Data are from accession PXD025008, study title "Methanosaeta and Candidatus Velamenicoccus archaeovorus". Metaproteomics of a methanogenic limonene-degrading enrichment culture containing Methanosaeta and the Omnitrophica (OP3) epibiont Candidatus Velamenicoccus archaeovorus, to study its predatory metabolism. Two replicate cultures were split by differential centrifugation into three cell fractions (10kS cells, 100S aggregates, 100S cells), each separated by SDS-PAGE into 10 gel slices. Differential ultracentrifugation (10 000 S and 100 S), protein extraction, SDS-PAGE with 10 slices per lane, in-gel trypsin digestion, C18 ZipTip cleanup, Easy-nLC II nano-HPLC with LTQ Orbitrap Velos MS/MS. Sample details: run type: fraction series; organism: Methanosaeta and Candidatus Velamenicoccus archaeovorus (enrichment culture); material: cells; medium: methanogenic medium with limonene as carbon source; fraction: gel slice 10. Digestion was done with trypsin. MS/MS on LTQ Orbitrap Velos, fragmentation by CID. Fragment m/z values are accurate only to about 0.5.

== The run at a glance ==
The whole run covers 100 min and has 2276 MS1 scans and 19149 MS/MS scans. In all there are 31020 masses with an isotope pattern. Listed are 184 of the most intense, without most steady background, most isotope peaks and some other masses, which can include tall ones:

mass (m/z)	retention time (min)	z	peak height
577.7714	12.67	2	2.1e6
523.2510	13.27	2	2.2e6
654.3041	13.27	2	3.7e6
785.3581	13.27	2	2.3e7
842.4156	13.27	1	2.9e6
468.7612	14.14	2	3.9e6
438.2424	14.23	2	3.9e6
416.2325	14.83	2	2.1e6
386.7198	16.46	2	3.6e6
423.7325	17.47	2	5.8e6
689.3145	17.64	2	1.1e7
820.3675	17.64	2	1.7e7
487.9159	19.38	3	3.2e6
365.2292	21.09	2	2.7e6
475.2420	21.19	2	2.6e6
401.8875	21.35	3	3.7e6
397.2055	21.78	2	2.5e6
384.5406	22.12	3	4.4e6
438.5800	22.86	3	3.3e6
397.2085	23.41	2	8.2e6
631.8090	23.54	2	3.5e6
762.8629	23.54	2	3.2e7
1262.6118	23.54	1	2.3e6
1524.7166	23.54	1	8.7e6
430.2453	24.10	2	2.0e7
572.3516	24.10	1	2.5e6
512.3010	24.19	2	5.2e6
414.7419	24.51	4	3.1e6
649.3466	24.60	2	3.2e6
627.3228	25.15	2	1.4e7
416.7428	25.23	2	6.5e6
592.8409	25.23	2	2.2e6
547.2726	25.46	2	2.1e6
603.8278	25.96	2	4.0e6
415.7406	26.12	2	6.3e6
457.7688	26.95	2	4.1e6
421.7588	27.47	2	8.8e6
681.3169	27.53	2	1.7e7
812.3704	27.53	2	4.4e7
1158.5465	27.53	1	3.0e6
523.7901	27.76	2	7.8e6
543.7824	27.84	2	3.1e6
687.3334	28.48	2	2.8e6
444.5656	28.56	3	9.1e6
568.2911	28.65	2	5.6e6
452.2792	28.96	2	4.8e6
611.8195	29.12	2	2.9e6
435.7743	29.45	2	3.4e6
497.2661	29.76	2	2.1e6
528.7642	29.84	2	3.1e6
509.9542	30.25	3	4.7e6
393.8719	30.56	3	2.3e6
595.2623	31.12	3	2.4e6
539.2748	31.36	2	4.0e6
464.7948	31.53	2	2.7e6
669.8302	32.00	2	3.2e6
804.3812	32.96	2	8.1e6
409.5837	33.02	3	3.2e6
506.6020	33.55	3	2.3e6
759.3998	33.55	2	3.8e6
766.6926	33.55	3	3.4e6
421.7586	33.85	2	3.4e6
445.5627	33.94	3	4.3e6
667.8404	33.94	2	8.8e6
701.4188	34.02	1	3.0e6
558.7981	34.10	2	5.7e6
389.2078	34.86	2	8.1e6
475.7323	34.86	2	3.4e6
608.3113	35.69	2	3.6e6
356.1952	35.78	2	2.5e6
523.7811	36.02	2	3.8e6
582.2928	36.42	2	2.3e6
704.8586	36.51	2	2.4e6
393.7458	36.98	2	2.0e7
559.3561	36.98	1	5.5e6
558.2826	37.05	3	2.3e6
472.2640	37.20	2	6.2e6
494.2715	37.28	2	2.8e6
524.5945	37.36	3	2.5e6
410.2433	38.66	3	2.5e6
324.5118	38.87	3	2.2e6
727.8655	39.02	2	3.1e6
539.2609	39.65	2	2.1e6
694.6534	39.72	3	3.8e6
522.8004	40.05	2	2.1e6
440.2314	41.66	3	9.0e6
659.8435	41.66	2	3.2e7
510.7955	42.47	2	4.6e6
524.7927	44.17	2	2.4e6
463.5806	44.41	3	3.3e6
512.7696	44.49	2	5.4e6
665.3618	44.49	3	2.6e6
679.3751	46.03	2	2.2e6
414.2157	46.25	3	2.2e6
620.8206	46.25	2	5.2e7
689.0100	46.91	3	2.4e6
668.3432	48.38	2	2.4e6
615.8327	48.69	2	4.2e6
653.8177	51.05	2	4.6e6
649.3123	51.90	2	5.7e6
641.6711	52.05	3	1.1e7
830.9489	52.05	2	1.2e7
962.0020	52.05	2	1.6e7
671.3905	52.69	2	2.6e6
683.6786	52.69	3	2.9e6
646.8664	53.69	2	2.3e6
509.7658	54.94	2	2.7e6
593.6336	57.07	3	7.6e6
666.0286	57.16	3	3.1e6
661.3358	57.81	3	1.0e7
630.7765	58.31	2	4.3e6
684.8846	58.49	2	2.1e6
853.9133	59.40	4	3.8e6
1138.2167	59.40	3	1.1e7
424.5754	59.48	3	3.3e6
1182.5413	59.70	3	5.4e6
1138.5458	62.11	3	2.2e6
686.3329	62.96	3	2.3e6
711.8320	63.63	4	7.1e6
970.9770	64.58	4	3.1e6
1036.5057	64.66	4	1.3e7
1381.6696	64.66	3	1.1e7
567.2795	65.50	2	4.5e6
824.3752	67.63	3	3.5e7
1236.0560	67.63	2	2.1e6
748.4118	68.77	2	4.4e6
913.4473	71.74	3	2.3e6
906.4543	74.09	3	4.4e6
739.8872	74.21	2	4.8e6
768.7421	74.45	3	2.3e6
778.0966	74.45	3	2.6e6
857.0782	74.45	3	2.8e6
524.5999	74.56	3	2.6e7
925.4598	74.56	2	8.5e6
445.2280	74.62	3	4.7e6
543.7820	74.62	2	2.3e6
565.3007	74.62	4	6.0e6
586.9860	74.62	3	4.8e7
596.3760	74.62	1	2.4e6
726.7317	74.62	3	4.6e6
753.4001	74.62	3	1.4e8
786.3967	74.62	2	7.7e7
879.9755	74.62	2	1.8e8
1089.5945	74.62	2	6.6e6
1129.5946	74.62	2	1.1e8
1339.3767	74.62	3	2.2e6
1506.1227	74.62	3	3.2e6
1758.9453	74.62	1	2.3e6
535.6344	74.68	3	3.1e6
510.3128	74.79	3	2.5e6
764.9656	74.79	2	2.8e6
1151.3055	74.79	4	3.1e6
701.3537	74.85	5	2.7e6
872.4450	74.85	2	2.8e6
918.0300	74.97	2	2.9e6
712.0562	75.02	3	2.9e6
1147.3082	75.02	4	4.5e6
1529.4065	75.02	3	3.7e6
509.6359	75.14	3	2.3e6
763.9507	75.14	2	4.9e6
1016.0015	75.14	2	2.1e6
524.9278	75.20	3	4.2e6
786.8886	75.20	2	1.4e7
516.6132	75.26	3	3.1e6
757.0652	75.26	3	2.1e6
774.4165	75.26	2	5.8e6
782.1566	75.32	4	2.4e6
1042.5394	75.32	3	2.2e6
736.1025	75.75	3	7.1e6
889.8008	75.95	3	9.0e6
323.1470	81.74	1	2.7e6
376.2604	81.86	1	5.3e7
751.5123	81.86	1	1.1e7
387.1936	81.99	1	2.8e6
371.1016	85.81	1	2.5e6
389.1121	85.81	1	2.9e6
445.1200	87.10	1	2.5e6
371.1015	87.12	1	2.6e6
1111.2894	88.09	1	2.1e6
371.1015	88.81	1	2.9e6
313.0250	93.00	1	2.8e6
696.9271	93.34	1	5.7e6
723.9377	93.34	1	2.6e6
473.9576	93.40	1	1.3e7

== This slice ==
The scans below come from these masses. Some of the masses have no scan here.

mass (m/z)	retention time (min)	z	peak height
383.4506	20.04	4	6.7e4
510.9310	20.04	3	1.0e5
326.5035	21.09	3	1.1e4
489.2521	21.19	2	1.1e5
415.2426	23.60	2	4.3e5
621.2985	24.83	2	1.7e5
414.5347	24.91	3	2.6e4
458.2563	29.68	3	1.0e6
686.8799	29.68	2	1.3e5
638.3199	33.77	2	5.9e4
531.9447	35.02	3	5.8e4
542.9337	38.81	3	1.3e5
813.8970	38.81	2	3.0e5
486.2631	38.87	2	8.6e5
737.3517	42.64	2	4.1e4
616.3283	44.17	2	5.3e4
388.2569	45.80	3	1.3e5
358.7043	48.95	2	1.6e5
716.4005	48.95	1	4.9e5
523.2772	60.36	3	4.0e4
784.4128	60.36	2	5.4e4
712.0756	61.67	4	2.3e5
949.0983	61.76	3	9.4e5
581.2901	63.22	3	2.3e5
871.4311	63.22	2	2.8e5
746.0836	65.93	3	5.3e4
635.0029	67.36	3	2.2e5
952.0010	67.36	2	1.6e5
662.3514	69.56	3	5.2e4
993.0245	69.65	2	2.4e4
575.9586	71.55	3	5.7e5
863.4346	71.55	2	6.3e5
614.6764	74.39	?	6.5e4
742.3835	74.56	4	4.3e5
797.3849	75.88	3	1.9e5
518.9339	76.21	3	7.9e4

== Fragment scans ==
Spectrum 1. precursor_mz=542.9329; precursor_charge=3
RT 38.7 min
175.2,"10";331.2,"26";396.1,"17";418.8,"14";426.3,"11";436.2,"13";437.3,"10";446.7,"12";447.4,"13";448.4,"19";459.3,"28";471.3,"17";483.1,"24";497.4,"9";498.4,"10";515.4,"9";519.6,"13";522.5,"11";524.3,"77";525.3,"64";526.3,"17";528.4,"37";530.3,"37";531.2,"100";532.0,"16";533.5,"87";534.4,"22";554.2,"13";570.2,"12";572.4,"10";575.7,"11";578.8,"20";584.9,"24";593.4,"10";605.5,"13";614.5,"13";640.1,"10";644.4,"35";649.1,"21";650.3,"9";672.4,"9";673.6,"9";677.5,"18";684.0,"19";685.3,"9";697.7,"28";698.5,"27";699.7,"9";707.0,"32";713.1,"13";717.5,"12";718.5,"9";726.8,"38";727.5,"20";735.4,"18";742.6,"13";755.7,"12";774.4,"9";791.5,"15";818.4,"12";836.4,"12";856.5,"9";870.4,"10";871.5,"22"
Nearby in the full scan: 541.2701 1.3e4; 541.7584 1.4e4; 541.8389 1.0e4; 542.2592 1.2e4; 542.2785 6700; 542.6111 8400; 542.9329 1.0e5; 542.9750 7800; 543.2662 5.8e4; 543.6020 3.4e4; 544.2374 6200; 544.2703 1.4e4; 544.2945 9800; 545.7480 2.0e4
Ion assignments: y1 +R (175.2), y3 +GV (331.2), y4 +Q (459.3), y5 +A (530.3), y6 +N (644.4), y7 +F (791.5), y9^2 +YT (528.4), y10^2 +T (578.8), y11^2 +A (614.5), y14^2 +GGA (707.0), b6 (471.3), b7 +T (572.4), b8 +Y (735.4), b9 +T (836.4), b9^2 (418.8), b12^2 +FNA (584.9), b14^2 +QG (677.5), b15^2 +V (726.8), y7-17 (774.4)
Call: VDGGAATYTFNAQGVR (99%)

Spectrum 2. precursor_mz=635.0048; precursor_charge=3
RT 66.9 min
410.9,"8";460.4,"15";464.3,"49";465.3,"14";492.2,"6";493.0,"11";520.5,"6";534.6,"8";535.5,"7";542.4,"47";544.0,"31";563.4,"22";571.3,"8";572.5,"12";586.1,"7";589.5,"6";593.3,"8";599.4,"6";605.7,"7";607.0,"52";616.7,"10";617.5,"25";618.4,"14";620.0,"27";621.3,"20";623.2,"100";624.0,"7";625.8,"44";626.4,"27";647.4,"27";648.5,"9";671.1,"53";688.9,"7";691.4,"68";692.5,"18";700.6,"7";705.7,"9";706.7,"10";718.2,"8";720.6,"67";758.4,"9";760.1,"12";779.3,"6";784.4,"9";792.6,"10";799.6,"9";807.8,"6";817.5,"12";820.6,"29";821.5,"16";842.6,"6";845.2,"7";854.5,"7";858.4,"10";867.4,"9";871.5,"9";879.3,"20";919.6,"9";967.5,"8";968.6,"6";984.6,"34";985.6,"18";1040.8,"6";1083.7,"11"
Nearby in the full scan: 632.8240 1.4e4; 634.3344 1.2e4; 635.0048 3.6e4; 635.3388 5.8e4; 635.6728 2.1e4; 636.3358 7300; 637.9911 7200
Ion assignments: y4 (464.3), y5 +V (563.4), y7 +GA (691.4), y8 +E (820.6), y8^2 (410.9), y9 +V (919.6), y9^2 (460.4), y16^2 (845.2), b7 (758.4), b8 +L (871.5), b9 +I (984.6), b9^2 (493.0), b10 +V (1083.7), b10^2 (542.4), b11^2 +E (607.0), b13^2 +GA (671.1), b14^2 +V (720.6), b8-17 (854.5), b12-18^2 (626.4), b15-18^2 (760.1), a6 (599.4), y4 iso1 (465.3), y7 iso1 (692.5), y8 iso1 (821.5), b9 iso1 (985.6)
Call: VDLANNMLIVEGAVPGYK (90%)

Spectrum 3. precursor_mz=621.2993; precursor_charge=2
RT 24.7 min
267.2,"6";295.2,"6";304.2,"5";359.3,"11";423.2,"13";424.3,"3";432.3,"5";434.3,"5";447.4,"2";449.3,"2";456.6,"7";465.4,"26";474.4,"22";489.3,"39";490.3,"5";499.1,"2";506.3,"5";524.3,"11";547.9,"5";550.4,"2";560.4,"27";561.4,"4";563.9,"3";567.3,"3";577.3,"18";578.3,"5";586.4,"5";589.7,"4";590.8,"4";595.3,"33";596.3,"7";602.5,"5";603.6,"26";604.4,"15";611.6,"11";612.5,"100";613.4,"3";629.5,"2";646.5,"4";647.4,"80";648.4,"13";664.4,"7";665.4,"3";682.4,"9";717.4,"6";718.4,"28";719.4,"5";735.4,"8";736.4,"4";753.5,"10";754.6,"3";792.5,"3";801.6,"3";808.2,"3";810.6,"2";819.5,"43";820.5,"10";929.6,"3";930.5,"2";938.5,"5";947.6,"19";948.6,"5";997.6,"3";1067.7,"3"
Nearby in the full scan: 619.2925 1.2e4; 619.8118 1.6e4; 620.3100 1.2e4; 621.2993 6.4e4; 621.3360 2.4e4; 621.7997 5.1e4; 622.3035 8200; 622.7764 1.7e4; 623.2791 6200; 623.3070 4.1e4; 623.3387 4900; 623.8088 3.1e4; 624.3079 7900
Ion assignments: y2 +ER (304.2), y3 +Q (432.3), y4 +G (489.3), y5 +A (560.4), y6 +S (647.4), y7 +A (718.4), y8 +T (819.5), y9 +Q (947.6), y9^2 (474.4), y10^2 +F (547.9), b2 +FF (295.2), b3 +Q (423.2), b4 +T (524.3), b5 +A (595.3), b6 +S (682.4), b7 +A (753.5), b8 +G (810.6), b9 +Q (938.5), b10 +E (1067.7), y6-18 (629.5), y9-18 (929.6), y9-18^2 (465.4), b4-18 (506.3), b5-18 (577.3), b6-18 (664.4), b7-18 (735.4), b8-18 (792.5), a2 (267.2), a5 (567.3), prec-18^2 (612.5), b3 iso1 (424.3), y4 iso1 (490.3), y5 iso1 (561.4), b5 iso1 (596.3), y6 iso1 (648.4), y7 iso1 (719.4), b7 iso1 (754.6), y8 iso1 (820.5), y9 iso1 (948.6)
Call: FFQTASAGQER (99%)

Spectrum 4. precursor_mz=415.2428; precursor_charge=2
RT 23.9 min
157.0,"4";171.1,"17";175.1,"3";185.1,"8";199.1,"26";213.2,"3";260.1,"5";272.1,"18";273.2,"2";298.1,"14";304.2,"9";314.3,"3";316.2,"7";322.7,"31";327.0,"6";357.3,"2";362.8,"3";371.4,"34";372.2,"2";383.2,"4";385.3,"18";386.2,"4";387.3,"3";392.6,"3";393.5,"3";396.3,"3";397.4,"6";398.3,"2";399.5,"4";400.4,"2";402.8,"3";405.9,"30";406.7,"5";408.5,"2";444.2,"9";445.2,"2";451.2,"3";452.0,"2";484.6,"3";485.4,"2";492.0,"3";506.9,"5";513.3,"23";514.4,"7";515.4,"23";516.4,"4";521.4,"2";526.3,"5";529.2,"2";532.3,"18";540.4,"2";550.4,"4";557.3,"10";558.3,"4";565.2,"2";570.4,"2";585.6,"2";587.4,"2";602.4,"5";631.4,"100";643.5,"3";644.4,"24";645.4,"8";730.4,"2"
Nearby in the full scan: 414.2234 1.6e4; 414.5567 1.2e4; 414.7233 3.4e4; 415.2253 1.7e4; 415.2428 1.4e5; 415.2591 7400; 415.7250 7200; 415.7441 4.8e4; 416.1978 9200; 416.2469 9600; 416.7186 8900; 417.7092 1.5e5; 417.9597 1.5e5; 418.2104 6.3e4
Ion assignments: y1 +R (175.1), y2 +E (304.2), y4 +ID (532.3), y5 +V (631.4), b2 +VV (199.1), b3 +V (298.1), b5 +ID (526.3), a2 (171.1), prec-18^2 (405.9)
Call: VVVIDER (90%)

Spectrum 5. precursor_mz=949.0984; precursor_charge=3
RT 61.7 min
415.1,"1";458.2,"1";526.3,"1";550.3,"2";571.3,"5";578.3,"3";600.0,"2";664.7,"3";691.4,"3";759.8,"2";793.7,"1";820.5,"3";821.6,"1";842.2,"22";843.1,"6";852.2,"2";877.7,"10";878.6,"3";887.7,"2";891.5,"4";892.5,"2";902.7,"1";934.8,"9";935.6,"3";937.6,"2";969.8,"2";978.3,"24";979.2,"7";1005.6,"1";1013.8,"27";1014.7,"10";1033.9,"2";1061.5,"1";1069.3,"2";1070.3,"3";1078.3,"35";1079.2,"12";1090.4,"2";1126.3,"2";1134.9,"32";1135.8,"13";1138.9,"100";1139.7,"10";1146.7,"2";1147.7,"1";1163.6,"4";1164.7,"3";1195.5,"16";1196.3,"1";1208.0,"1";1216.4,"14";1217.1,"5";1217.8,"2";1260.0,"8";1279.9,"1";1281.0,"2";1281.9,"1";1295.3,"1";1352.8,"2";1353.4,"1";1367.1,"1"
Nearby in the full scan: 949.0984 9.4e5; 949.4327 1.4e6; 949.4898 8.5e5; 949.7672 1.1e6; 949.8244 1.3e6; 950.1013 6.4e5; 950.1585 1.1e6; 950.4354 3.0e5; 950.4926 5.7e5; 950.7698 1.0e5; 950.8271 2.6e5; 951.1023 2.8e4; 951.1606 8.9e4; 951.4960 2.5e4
Ion assignments: y13^2 (842.2), y14^2 +A (877.7), y15^2 +N (934.8), y16^2 +S (978.3), y17^2 +A (1013.8), y18^2 +E (1078.3), y19^2 +L (1134.9), y20^2 +Y (1216.4), b5 (578.3), b7 +LE (820.5), b8 +A (891.5), b11 +SNA (1163.6), b14^2 +PEE (759.8), b7 iso1 (821.6), b8 iso1 (892.5), b11 iso1 (1164.7)
Call: LGDEYLEASNAPEEERDFAEYELR (99%)

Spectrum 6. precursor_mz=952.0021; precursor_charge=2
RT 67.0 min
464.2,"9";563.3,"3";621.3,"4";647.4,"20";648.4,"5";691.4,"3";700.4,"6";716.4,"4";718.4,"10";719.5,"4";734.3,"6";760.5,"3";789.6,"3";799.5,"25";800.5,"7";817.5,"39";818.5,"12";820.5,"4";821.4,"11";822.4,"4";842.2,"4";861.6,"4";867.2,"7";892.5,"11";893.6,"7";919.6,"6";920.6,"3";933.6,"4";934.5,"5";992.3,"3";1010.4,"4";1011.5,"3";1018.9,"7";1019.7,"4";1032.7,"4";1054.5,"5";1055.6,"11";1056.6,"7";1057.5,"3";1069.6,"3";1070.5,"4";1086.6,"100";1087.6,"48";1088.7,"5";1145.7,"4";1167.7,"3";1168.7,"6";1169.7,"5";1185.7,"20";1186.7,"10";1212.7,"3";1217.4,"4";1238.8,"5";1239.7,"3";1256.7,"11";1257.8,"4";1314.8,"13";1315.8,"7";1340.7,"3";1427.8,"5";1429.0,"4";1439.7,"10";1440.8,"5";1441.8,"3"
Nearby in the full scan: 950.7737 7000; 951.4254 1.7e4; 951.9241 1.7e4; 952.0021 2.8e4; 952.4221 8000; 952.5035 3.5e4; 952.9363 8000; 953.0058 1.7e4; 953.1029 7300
The same neutral mass as scan 2, in a different charge state and at about the same time. The peaks in common include that scan's y4, y5, y7, y8 and y9.
Ion assignments: y4 (464.2), y5 +V (563.3), y7 +GA (691.4), y8 +E (820.5), y9 +V (919.6), y10 +I (1032.7), y11 +L (1145.7), b11 (1212.7), b13 +GA (1340.7), b14 +V (1439.7), a10 (1055.6), y9 iso1 (920.6), b14 iso1 (1440.8)
Call: VDLANNMLIVEGAVPGYK (90%)

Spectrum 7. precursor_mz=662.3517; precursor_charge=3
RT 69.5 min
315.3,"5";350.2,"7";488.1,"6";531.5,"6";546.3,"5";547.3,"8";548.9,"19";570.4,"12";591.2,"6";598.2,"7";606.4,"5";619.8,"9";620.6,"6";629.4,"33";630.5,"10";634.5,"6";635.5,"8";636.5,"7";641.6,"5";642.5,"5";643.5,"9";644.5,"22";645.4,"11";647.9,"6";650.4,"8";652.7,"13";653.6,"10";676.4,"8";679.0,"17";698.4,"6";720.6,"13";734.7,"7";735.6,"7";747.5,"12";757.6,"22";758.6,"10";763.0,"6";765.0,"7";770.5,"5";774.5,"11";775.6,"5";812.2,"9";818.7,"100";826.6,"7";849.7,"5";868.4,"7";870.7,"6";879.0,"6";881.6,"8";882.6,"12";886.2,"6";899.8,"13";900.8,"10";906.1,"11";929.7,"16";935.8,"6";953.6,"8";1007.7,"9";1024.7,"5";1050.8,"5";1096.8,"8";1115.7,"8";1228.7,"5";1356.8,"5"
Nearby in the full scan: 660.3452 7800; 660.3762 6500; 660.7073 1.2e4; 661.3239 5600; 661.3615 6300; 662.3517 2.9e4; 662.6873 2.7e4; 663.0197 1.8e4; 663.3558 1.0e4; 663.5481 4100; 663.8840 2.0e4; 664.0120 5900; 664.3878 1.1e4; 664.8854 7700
Ion assignments: y5 (629.4), y5^2 (315.3), y6 +Q (757.6), y7 +I (870.7), y9 +PE (1096.8), y9^2 (548.9), y12^2 +IDD (720.6), y14^2 +PV (818.7), b3 +SYV (350.2), b5 +PV (546.3), b7 +ID (774.5), b10 +DPE (1115.7), b11 +I (1228.7), b12 +Q (1356.8), b12^2 (679.0), b15^2 +PIM (849.7), b16^2 +L (906.1), y5 iso1 (630.5), y6 iso1 (758.6), b7 iso1 (775.6)
Call: SYVPVIDDPEIQPIMLR (99%)

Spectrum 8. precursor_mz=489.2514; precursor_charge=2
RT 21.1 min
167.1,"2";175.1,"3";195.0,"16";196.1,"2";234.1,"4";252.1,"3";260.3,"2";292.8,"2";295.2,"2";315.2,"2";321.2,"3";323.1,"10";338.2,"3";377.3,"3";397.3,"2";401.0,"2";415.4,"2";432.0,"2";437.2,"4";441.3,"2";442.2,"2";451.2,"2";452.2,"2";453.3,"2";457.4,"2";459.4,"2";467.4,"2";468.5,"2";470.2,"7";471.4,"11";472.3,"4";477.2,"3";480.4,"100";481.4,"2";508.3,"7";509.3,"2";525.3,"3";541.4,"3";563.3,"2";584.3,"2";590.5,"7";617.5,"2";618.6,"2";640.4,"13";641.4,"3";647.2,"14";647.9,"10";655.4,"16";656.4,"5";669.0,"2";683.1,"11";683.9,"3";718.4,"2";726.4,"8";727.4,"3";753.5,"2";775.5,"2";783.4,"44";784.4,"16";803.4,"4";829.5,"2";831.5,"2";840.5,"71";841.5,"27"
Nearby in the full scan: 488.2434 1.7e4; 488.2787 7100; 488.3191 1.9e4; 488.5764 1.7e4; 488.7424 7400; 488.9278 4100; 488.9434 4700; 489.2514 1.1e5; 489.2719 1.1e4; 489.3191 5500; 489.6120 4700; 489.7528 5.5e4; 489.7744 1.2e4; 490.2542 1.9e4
Ion assignments: y1 +R (175.1), y2 +Y (338.2), y3 +V (437.2), y4 +A (508.3), y5 +F (655.4), y6 +A (726.4), y7 +G (783.4), y8 +G (840.5), b2 +HG (195.0), b3 +G (252.1), b4 +A (323.1), b5 +F (470.2), b6 +A (541.4), b7 +V (640.4), b8 +Y (803.4), b3-18 (234.1), a4 (295.2), prec-18^2 (480.4), y4 iso1 (509.3), b7 iso1 (641.4), y5 iso1 (656.4), y6 iso1 (727.4), y7 iso1 (784.4), y8 iso1 (841.5)
Call: HGGAFAVYR (99%)

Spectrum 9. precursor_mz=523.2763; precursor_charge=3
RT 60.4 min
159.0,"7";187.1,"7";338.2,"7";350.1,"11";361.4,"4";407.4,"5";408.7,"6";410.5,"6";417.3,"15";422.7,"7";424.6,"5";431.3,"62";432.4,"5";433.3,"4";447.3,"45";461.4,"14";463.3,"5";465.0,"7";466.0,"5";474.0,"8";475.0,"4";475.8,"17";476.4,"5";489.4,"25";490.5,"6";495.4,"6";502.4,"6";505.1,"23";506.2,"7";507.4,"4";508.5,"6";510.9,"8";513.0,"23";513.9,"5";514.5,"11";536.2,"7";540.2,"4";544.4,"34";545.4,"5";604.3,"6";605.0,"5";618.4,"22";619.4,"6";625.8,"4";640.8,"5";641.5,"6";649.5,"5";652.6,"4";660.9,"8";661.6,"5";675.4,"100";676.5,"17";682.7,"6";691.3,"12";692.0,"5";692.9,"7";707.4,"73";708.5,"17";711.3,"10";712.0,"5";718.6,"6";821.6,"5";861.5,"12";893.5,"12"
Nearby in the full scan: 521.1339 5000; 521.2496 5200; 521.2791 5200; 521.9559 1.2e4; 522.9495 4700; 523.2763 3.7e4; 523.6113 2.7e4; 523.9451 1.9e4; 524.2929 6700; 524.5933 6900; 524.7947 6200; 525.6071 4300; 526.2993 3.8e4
Ion assignments: y3 +ITK (361.4), y5 +GA (489.4), y6 +E (618.4), y7 +G (675.4), y7^2 (338.2), y8 +W (861.5), y9^2 +Y (513.0), b5 (544.4), b6 +Y (707.4), b7 +W (893.5), b7^2 (447.3), b8^2 +G (475.8), b13^2 (711.3), b4 or y8^2 (431.3), y5 iso1 (490.5), b5 iso1 (545.4), y6 iso1 (619.4), y7 iso1 (676.5), b6 iso1 (708.5)
Call: VM[+15.9949]ALIYWGEGAITK (99%)

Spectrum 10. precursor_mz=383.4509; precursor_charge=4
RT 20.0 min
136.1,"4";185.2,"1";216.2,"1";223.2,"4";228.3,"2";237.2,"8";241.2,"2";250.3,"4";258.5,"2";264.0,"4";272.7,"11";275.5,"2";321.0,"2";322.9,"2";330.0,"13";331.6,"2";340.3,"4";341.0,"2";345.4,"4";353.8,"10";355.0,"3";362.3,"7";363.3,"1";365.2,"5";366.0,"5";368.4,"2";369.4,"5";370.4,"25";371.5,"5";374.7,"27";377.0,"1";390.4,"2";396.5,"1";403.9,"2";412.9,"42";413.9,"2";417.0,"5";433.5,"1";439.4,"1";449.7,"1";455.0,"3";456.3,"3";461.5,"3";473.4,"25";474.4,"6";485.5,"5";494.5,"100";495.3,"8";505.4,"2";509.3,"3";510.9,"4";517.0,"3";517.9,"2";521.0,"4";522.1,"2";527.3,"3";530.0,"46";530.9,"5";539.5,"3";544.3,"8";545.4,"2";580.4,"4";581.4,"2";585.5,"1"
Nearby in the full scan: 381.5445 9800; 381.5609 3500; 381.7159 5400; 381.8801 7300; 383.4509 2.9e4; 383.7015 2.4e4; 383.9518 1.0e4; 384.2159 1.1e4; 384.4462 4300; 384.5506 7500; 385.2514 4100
Ion assignments: y7^2 (412.9), y8^2 +Y (494.5), y8^3 (330.0), y9^2 +A (530.0), y9^3 (353.8), b4 (473.4), b5 +A (544.3), b5^2 (272.7), Y immonium (136.1), b4 iso1 (474.4), b5 iso1 (545.4)
Call: KSEQAYSSFKVEK (99%)

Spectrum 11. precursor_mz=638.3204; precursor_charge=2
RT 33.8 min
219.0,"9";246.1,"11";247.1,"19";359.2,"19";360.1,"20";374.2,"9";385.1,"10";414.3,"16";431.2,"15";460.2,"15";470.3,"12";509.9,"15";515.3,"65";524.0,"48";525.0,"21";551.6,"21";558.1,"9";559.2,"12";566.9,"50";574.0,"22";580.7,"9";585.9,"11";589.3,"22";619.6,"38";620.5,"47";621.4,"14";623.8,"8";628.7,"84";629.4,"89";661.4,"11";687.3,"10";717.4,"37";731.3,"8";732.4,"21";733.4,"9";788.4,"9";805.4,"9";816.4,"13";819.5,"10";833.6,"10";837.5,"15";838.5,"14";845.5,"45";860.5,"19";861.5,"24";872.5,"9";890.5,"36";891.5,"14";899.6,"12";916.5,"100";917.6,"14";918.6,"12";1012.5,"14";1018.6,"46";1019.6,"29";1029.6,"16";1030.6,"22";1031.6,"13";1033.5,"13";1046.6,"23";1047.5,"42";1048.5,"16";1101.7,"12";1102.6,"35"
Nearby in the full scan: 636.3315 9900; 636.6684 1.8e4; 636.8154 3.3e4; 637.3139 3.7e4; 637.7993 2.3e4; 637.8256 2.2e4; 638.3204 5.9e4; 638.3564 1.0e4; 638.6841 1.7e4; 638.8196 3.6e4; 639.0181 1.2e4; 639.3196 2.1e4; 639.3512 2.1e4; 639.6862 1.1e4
Ion assignments: y2 +AR (246.1), y4 +TI (460.2), y5 +E (589.3), y6 +Q (717.4), y7 +Q (845.5), y8 +A (916.5), y9 +I (1029.6), y9^2 (515.3), b2 +DM (247.1), b3 +I (360.1), b4 +A (431.2), b5 +Q (559.2), b6 +Q (687.3), b7 +E (816.4), b9 +TI (1030.6), b9-18 (1012.5), y3 or y6^2 (359.2), prec-18^2 (629.4), y8 iso1 (917.6), b9 iso1 (1031.6)
Call: DMIAQQETIAR (99%)

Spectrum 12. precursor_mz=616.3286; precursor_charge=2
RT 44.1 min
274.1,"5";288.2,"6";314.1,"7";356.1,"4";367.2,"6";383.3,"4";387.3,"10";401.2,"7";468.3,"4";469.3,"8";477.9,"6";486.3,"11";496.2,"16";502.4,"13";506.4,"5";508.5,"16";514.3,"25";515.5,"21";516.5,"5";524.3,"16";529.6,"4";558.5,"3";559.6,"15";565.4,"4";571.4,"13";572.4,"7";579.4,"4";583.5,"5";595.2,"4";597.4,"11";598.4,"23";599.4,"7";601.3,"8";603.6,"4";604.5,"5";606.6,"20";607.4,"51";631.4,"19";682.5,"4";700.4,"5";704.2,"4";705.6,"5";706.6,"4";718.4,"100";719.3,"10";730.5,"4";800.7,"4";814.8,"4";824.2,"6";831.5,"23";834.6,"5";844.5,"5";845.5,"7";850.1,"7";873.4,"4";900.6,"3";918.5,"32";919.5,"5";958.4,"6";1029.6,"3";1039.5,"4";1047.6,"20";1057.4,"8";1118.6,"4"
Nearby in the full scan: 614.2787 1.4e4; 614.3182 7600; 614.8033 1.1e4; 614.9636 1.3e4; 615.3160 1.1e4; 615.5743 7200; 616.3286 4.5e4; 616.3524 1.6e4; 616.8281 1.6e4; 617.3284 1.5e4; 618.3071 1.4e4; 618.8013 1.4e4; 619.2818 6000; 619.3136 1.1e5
Ion assignments: y2 +VR (274.1), y3 +L (387.3), y4 +D (502.4), y5 +E (631.4), y6 +S (718.4), y7 +L (831.5), y8 +S (918.5), y9 +E (1047.6), y9^2 (524.3), y10 +A (1118.6), b3 +LAE (314.1), b4 +S (401.2), b5 +L (514.3), b6 +S (601.3), b7 +E (730.5), b8 +D (845.5), b9 +L (958.4), b10 +V (1057.4), y6-18 (700.4), y8-18 (900.6), b4-18 (383.3), b5-18 (496.2), b10-18 (1039.5), a5 (486.3), prec-18^2 (607.4), y6 iso1 (719.3), y8 iso1 (919.5)
Call: LAESLSEDLVR (99%)

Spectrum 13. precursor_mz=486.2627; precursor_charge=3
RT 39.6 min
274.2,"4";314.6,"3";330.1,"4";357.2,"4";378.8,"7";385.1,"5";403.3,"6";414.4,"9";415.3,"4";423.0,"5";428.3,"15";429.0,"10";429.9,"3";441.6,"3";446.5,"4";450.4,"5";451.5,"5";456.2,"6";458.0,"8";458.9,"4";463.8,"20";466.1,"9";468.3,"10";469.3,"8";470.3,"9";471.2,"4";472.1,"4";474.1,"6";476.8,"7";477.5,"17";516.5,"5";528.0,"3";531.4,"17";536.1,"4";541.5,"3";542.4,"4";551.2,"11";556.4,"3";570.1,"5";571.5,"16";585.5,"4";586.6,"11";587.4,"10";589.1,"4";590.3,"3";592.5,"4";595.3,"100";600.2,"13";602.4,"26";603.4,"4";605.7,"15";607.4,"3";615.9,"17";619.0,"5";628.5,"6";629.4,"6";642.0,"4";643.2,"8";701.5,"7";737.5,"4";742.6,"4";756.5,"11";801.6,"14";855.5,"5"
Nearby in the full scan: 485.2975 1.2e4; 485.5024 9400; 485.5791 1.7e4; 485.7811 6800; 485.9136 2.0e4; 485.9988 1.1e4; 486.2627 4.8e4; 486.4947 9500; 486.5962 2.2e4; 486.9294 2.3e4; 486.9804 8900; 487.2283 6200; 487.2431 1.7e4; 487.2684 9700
Ion assignments: y2 +VR (274.2), y3 +E (403.3), y4 +Q (531.4), y5 +A (602.4), y6 +V (701.5), y11^2 (615.9), b6 (628.5), b7 +Q (756.5), b8 +V (855.5), b8^2 (428.3), b9^2 +A (463.8), y8-18^2 (470.3), y5 iso1 (603.4)
Call: LIDSAQQVAQEVR (99%)

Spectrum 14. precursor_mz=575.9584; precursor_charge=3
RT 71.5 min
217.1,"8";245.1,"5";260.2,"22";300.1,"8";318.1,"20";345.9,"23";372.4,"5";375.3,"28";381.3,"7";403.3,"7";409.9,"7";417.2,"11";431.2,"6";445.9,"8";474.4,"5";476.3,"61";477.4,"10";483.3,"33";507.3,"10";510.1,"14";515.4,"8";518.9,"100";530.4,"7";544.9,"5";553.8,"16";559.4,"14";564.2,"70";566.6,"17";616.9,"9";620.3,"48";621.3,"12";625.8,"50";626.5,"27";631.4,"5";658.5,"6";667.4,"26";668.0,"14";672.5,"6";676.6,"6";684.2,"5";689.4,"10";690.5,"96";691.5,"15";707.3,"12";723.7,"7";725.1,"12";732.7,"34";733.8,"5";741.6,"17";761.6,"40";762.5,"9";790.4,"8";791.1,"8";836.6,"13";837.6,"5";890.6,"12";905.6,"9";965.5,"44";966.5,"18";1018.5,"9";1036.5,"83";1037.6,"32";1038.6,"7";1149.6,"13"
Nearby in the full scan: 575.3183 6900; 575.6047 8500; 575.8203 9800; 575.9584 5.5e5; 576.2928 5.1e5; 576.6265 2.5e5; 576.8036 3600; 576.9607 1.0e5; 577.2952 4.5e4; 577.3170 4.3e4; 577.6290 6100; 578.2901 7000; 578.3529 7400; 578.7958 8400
Ion assignments: y2 +LK (260.2), y3 +D (375.3), y4 +T (476.3), y6 +IT (690.5), y6^2 (345.9), y7 +A (761.6), y7^2 (381.3), y8 +E (890.6), y8^2 (445.9), y10^2 +SE (553.8), y12^2 +FL (684.2), y13^2 +D (741.6), b2 +IM (245.1), b4 +DF (507.3), b5 +L (620.3), b6 +S (707.3), b7 +E (836.6), b8 +E (965.5), b8^2 (483.3), b9 +A (1036.5), b9^2 (518.9), b10 +I (1149.6), b11^2 +T (625.8), b12^2 +T (676.6), b14^2 +DL (790.4), y5-18 (559.4), y6-18 (672.5), y7-18^2 (372.4), y10-18^2 (544.9), b6-18 (689.4), b7-18^2 (409.9), b8-18^2 (474.4), b9-18 (1018.5), b11-18^2 (616.9), b12-18^2 (667.4), b13-18^2 (725.1), y4 iso1 (477.4), b5 iso1 (621.3), y6 iso1 (691.5), y7 iso1 (762.5), b7 iso1 (837.6), b8 iso1 (966.5), b9 iso1 (1037.6)
Call: IMDFLSEEAITTDLK (99%)

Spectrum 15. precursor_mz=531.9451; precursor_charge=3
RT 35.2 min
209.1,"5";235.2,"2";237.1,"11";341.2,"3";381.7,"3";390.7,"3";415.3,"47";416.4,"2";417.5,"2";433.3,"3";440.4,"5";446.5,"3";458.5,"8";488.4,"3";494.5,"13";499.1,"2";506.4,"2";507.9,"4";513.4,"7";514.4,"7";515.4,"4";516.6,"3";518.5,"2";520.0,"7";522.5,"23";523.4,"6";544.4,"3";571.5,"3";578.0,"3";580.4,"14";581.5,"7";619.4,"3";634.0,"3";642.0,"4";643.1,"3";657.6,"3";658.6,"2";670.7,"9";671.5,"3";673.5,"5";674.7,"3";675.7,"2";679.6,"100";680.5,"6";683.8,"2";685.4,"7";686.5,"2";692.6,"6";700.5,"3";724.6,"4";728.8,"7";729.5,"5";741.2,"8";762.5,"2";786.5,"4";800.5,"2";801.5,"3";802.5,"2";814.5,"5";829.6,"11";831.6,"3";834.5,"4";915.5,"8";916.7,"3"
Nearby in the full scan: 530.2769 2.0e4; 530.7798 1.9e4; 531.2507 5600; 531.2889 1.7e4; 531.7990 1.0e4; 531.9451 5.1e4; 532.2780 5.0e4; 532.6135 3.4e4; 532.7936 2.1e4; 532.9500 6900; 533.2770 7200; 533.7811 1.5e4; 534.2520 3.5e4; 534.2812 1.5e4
Ion assignments: y3 +GHK (341.2), y4 +V (440.4), y5 +M (571.5), y6 +N (685.4), y7 +E (814.5), y8 +T (915.5), y8^2 (458.5), y9^2 +V (507.9), y12^2 +PVF (679.6), b2 +HV (237.1), b4 +PV (433.3), b5 +F (580.4), y12-18^2 (670.7), b4-18 (415.3), b4-18 iso1 (416.4), y6 iso1 (686.5), y8 iso1 (916.7)
Call: HVPVFVTENMVGHK (99%)

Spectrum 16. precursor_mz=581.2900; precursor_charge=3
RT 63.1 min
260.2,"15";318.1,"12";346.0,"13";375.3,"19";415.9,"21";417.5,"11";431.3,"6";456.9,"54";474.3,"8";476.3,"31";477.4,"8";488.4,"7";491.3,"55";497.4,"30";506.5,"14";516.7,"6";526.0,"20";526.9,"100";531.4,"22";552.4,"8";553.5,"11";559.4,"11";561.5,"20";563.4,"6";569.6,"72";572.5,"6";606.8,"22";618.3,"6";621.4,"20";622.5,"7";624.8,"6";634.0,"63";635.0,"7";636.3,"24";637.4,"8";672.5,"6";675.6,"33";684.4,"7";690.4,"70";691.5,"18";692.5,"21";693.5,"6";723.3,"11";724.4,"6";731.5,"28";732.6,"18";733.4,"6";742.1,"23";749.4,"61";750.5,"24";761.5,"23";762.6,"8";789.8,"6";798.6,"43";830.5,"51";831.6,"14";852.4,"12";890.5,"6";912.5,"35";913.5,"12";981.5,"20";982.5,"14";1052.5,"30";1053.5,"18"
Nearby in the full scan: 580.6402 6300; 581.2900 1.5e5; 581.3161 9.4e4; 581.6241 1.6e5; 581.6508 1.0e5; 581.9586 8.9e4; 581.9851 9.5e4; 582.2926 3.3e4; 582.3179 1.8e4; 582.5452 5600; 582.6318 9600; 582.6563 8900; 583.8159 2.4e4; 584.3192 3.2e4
Relative to scan 14, this peptide measures about 15.99 Da heavier. Shared peaks include that scan's y2, y3, y4, y6, y6^2, y7 and y8. Moved by the same mass, divided by the ion's charge: scan 14's b5 to 636.3, b6 to 723.3, b7 to 852.4, b8 to 981.5, b8^2 to 491.3.
Ion assignments: y2 +LK (260.2), y3 +D (375.3), y4 +T (476.3), y6 +IT (690.4), y6^2 (346.0), y7 +A (761.5), y8 +E (890.5), b5 (636.3), b6 +S (723.3), b7 +E (852.4), b8 +E (981.5), b8^2 (491.3), b9 +A (1052.5), b9^2 (526.9), b11^2 +IT (634.0), b13^2 +TD (742.1), b14^2 +L (798.6), y5-18 (559.4), y6-18 (672.5), b5-18 (618.3), b11-18^2 (624.8), y4 iso1 (477.4), b5 iso1 (637.4), y6 iso1 (691.5), b6 iso1 (724.4), y7 iso1 (762.6), b8 iso1 (982.5), b9 iso1 (1053.5)
Call: IM[+15.9949]DFLSEEAITTDLK (99%)

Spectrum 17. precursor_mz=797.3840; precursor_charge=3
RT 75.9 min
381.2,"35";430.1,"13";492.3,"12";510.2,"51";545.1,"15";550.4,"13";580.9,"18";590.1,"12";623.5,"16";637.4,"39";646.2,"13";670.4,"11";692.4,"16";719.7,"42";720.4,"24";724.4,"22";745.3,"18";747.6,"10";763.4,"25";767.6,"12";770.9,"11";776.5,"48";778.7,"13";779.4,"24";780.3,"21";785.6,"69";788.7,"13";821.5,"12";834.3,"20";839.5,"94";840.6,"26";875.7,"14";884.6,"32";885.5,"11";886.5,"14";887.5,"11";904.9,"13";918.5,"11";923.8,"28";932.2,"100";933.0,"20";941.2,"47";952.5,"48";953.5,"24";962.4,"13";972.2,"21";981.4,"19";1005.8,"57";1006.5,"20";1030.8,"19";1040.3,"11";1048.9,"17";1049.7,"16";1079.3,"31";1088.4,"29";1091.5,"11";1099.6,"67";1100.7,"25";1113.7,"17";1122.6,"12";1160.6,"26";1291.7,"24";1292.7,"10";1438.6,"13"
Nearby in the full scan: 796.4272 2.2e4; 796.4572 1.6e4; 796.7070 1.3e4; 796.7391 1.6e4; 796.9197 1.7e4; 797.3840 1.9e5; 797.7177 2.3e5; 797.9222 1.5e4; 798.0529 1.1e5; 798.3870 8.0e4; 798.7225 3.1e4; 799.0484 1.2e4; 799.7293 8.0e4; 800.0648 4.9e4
Ion assignments: y3 +SFK (381.2), y4 +E (510.2), y5 +L (623.5), y6 +T (724.4), y7 +D (839.5), y8 +L (952.5), y9 +F (1099.6), y9^2 (550.4), y16^2 (923.8), y17^2 +D (981.4), y18^2 +V (1030.8), y19^2 +D (1088.4), b4 (430.1), b5 +D (545.1), b6 +F (692.4), b7 +A (763.4), b9 +AQ (962.4), b10 +E (1091.5), b11^2 +S (590.1), b12 +L (1291.7), b12^2 (646.2), b13 +F (1438.6), b13^2 (719.7), b14^2 +L (776.5), b16^2 +DT (884.6), b17^2 +L (941.2), b18^2 +E (1005.8), b19^2 +S (1048.9), b20^2 +F (1122.6), y4-18 (492.3), y7-18 (821.5), b7-18 (745.3), b11-18 (1160.6), b11-18^2 (580.9), b12-18^2 (637.4), b14-18^2 (767.6), b17-18^2 (932.2), b20-18^2 (1113.7), b15^2 or b8 (834.3), y7 iso1 (840.6), y8 iso1 (953.5), y9 iso1 (1100.7), b12 iso1 (1292.7)
Call: NTDVDFAAQESLFLDTLESFK (99%)

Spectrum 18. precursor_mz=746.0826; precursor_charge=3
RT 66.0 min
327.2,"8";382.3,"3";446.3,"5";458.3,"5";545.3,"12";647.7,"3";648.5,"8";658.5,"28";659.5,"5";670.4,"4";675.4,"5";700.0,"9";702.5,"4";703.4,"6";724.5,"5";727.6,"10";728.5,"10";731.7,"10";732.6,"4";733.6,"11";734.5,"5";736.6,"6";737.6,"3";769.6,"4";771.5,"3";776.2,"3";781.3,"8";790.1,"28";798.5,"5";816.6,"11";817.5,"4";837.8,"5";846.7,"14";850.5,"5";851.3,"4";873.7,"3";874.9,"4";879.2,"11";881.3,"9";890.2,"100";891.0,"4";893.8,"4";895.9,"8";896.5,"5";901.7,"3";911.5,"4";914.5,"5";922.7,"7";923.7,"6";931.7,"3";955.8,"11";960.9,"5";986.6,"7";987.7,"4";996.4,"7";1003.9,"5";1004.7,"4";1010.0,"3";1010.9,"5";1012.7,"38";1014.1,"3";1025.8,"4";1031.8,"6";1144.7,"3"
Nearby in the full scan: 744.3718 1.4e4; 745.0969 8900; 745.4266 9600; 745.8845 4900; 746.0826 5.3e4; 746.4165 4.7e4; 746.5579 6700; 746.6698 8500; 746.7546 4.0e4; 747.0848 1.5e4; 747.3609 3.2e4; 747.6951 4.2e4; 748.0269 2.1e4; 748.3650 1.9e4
Ion assignments: y4 (446.3), y5 +V (545.3), y6 +L (658.5), y7 +I (771.5), y12^2 (670.4), y16^2 (890.2), y17^2 +M (955.8), y18^2 +N (1012.7), b3 +VIN (327.2), b4 +M (458.3), b7 +PTI (769.6), b13^2 (733.6), b14^2 +I (790.1), b15^2 +L (846.7), b19^2 (1031.8), b14-18^2 (781.3), y16-18^2 or y16-17^2 (881.3), y6 iso1 (659.5)
Call: VINMPTIKPLDENILVEAAR (99%)

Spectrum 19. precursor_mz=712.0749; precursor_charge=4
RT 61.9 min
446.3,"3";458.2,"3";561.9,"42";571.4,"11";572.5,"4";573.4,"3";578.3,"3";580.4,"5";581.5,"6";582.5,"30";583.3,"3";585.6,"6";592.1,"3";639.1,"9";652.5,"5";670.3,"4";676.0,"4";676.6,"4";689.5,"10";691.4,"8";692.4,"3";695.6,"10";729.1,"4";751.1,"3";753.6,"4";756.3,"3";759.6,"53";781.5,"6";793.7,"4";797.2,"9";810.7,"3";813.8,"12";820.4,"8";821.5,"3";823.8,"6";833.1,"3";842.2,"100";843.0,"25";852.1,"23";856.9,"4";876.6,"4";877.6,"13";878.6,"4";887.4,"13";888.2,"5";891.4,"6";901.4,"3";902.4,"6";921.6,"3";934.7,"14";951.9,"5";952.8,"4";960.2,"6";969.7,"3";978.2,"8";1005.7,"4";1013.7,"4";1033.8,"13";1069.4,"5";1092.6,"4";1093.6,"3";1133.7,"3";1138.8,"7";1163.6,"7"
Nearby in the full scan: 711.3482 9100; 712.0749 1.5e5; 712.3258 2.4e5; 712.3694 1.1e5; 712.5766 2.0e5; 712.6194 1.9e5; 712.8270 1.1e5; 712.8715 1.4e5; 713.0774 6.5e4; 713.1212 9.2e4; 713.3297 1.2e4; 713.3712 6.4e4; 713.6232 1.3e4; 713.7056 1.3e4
The same neutral mass as scan 5, in a different charge state and at about the same time. The peaks in common include that scan's b7, b8, b11, b14^2, y13^2, y14^2, y15^2 and y16^2.
Ion assignments: y4 (580.4), y13^2 (842.2), y13^3 (561.9), y14^2 +A (877.6), y15^2 +N (934.7), y16^2 +S (978.2), b5 (578.3), b7 +LE (820.4), b8 +A (891.4), b10 +SN (1092.6), b11 +A (1163.6), b11^2 (582.5), b13^2 +PE (695.6), b14^2 +E (759.6), b18^2 (1033.8), b7 iso1 (821.5), b10 iso1 (1093.6)
Call: LGDEYLEASNAPEEERDFAEYELR (99%)

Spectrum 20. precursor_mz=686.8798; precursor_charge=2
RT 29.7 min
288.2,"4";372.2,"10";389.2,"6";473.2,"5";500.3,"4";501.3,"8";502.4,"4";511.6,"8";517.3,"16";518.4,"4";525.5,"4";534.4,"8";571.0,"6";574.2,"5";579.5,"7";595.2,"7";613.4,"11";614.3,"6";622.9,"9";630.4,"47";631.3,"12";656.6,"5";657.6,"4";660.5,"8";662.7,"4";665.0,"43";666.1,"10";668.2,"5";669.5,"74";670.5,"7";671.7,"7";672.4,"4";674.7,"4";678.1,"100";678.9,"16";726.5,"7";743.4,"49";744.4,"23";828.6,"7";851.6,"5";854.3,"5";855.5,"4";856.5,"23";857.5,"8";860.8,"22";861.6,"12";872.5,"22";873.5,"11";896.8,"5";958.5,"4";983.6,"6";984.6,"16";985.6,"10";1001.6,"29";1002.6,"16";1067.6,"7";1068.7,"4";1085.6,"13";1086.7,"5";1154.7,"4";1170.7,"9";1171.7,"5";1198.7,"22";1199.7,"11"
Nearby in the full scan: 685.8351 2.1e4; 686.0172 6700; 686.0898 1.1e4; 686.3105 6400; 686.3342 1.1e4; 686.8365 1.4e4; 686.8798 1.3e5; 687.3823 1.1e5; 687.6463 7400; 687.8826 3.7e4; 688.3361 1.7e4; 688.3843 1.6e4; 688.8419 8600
Ion assignments: y2 +IR (288.2), y3 +T (389.2), y4 +Q (517.3), y7 +EII (872.5), y8 +E (1001.6), y9^2 +R (579.5), y10^2 +S (622.9), b4 (372.2), b5 +E (501.3), b8 +EII (856.5), b9 +Q (984.6), b10 +T (1085.6), b11 +I (1198.7), y4-17 (500.3), y5-17 (613.4), y8-18 (983.6), b10-18 (1067.6), a8 (828.6), a11 (1170.7), b6 or y5 (630.4), y6 or b7 (743.4), prec-18^2 (678.1), y4 iso1 (518.4), b8 iso1 (857.5), y7 iso1 (873.5), b9 iso1 (985.6), y8 iso1 (1002.6), b10 iso1 (1086.7), b11 iso1 (1199.7)
Call: GASREEIIQTIR (99%)

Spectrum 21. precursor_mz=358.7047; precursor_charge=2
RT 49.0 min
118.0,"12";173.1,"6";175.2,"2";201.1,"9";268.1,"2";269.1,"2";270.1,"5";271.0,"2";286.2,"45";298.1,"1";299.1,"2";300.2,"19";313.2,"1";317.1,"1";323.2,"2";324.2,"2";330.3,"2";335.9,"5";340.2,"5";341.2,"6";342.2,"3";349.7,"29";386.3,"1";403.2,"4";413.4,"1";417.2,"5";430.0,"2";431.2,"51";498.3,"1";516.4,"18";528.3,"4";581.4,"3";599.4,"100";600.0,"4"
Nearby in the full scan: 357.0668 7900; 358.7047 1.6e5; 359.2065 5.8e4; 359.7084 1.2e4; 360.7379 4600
Ion assignments: y1 +V (118.0), y3 +PA (286.2), y4 +M (417.2), y5 +V (516.4), b2 +SL (201.1), b3 +V (300.2), b4 +M (431.2), b5 +P (528.3), b6 +A (599.4), b6-18 (581.4), a2 (173.1), a4 (403.2), prec-18^2 (349.7)
Call: SLVMPAV (99%)

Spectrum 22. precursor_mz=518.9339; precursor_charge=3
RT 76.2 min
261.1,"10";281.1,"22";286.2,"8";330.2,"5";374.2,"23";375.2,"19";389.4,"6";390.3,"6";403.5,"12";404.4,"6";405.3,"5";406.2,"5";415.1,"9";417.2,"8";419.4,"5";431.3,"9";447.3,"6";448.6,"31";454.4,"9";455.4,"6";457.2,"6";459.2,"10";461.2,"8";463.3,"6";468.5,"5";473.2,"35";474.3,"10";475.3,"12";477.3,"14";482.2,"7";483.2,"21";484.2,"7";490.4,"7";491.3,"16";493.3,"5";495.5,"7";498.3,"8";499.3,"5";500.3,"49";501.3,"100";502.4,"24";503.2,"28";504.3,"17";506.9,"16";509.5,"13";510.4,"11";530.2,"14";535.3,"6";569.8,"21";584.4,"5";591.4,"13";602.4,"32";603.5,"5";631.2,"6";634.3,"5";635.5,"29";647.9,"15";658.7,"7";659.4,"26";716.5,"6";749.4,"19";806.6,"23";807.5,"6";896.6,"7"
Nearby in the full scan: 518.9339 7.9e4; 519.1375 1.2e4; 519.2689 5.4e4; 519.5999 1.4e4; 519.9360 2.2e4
Ion assignments: y2 +NK (261.1), y3 +L (374.2), y4 +V (473.2), y5 +E (602.4), y6 +F (749.4), y7 +F (896.6), y7^2 (448.6), y9^2 +IE (569.8), y10^2 +M (635.5), b3 +DGL (286.2), b4 +M (417.2), b5 +I (530.2), b6 +E (659.4), b6^2 (330.2), b7 +F (806.6), b8^2 +F (477.3), b10^2 +EV (591.4), b11^2 +L (647.9), y5-18 (584.4), y4 iso1 (474.3), y5 iso1 (603.5), b7 iso1 (807.5)
Call: DGLMIEFFEVLNK (99%)

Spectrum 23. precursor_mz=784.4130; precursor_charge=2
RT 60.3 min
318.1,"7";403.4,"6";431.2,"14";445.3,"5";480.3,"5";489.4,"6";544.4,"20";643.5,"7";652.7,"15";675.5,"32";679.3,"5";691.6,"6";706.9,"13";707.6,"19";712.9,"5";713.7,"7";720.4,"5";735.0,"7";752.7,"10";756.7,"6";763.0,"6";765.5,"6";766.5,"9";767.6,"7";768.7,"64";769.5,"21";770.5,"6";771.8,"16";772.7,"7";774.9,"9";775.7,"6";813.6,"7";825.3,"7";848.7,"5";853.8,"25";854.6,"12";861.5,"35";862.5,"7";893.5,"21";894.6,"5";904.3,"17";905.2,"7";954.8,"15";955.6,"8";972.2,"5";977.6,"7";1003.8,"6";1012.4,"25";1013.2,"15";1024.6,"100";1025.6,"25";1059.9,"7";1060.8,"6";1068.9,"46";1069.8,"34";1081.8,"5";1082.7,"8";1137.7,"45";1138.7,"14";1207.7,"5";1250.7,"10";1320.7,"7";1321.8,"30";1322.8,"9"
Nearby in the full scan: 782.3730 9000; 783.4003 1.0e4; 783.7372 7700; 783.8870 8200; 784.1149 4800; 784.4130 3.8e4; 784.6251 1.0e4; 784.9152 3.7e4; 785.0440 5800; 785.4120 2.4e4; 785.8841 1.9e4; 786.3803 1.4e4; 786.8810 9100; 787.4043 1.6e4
The same neutral mass as scan 9, at another charge and at about the same time. The peaks in common include that scan's b5, b6, b7, y5, y7 and y8.
Ion assignments: y5 (489.4), y7 +GE (675.5), y8 +W (861.5), y9 +Y (1024.6), y10 +I (1137.7), y11 +L (1250.7), y12 +A (1321.8), y13^2 +M[+15.9949] (735.0), b3 +VM[+15.9949]A (318.1), b4 +L (431.2), b5 +I (544.4), b6 +Y (707.6), b7 +W (893.5), b11 (1207.7), b12 +I (1320.7), a4 (403.4), y8 iso1 (862.5), b7 iso1 (894.6), y9 iso1 (1025.6), y10 iso1 (1138.7), y12 iso1 (1322.8)
Call: VM[+15.9949]ALIYWGEGAITK (99%)

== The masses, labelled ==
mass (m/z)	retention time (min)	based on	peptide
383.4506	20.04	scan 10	KSEQAYSSFKVEK
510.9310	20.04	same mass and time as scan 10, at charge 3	KSEQAYSSFKVEK
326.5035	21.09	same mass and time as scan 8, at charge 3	HGGAFAVYR
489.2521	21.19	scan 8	HGGAFAVYR
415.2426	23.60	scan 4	VVVIDER
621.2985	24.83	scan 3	FFQTASAGQER
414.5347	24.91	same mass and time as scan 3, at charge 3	FFQTASAGQER
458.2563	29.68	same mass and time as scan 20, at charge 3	GASREEIIQTIR
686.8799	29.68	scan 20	GASREEIIQTIR
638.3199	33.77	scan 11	DMIAQQETIAR
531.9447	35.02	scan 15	HVPVFVTENMVGHK
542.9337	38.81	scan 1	VDGGAATYTFNAQGVR
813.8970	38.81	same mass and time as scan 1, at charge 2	VDGGAATYTFNAQGVR
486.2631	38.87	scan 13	LIDSAQQVAQEVR
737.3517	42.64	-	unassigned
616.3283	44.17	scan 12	LAESLSEDLVR
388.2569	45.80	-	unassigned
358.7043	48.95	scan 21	SLVMPAV
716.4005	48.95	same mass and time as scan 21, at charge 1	SLVMPAV
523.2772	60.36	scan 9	VM[+15.9949]ALIYWGEGAITK
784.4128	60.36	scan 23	VM[+15.9949]ALIYWGEGAITK
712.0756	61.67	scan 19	LGDEYLEASNAPEEERDFAEYELR
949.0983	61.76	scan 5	LGDEYLEASNAPEEERDFAEYELR
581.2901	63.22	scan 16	IM[+15.9949]DFLSEEAITTDLK
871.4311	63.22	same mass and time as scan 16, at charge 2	IM[+15.9949]DFLSEEAITTDLK
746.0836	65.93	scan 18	VINMPTIKPLDENILVEAAR
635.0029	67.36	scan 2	VDLANNMLIVEGAVPGYK
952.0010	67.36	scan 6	VDLANNMLIVEGAVPGYK
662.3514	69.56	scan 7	SYVPVIDDPEIQPIMLR
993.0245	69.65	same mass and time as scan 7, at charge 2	SYVPVIDDPEIQPIMLR
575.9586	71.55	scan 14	IMDFLSEEAITTDLK
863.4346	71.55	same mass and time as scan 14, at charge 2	IMDFLSEEAITTDLK
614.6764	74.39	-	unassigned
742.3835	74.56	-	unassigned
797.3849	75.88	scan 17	NTDVDFAAQESLFLDTLESFK
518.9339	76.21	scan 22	DGLMIEFFEVLNK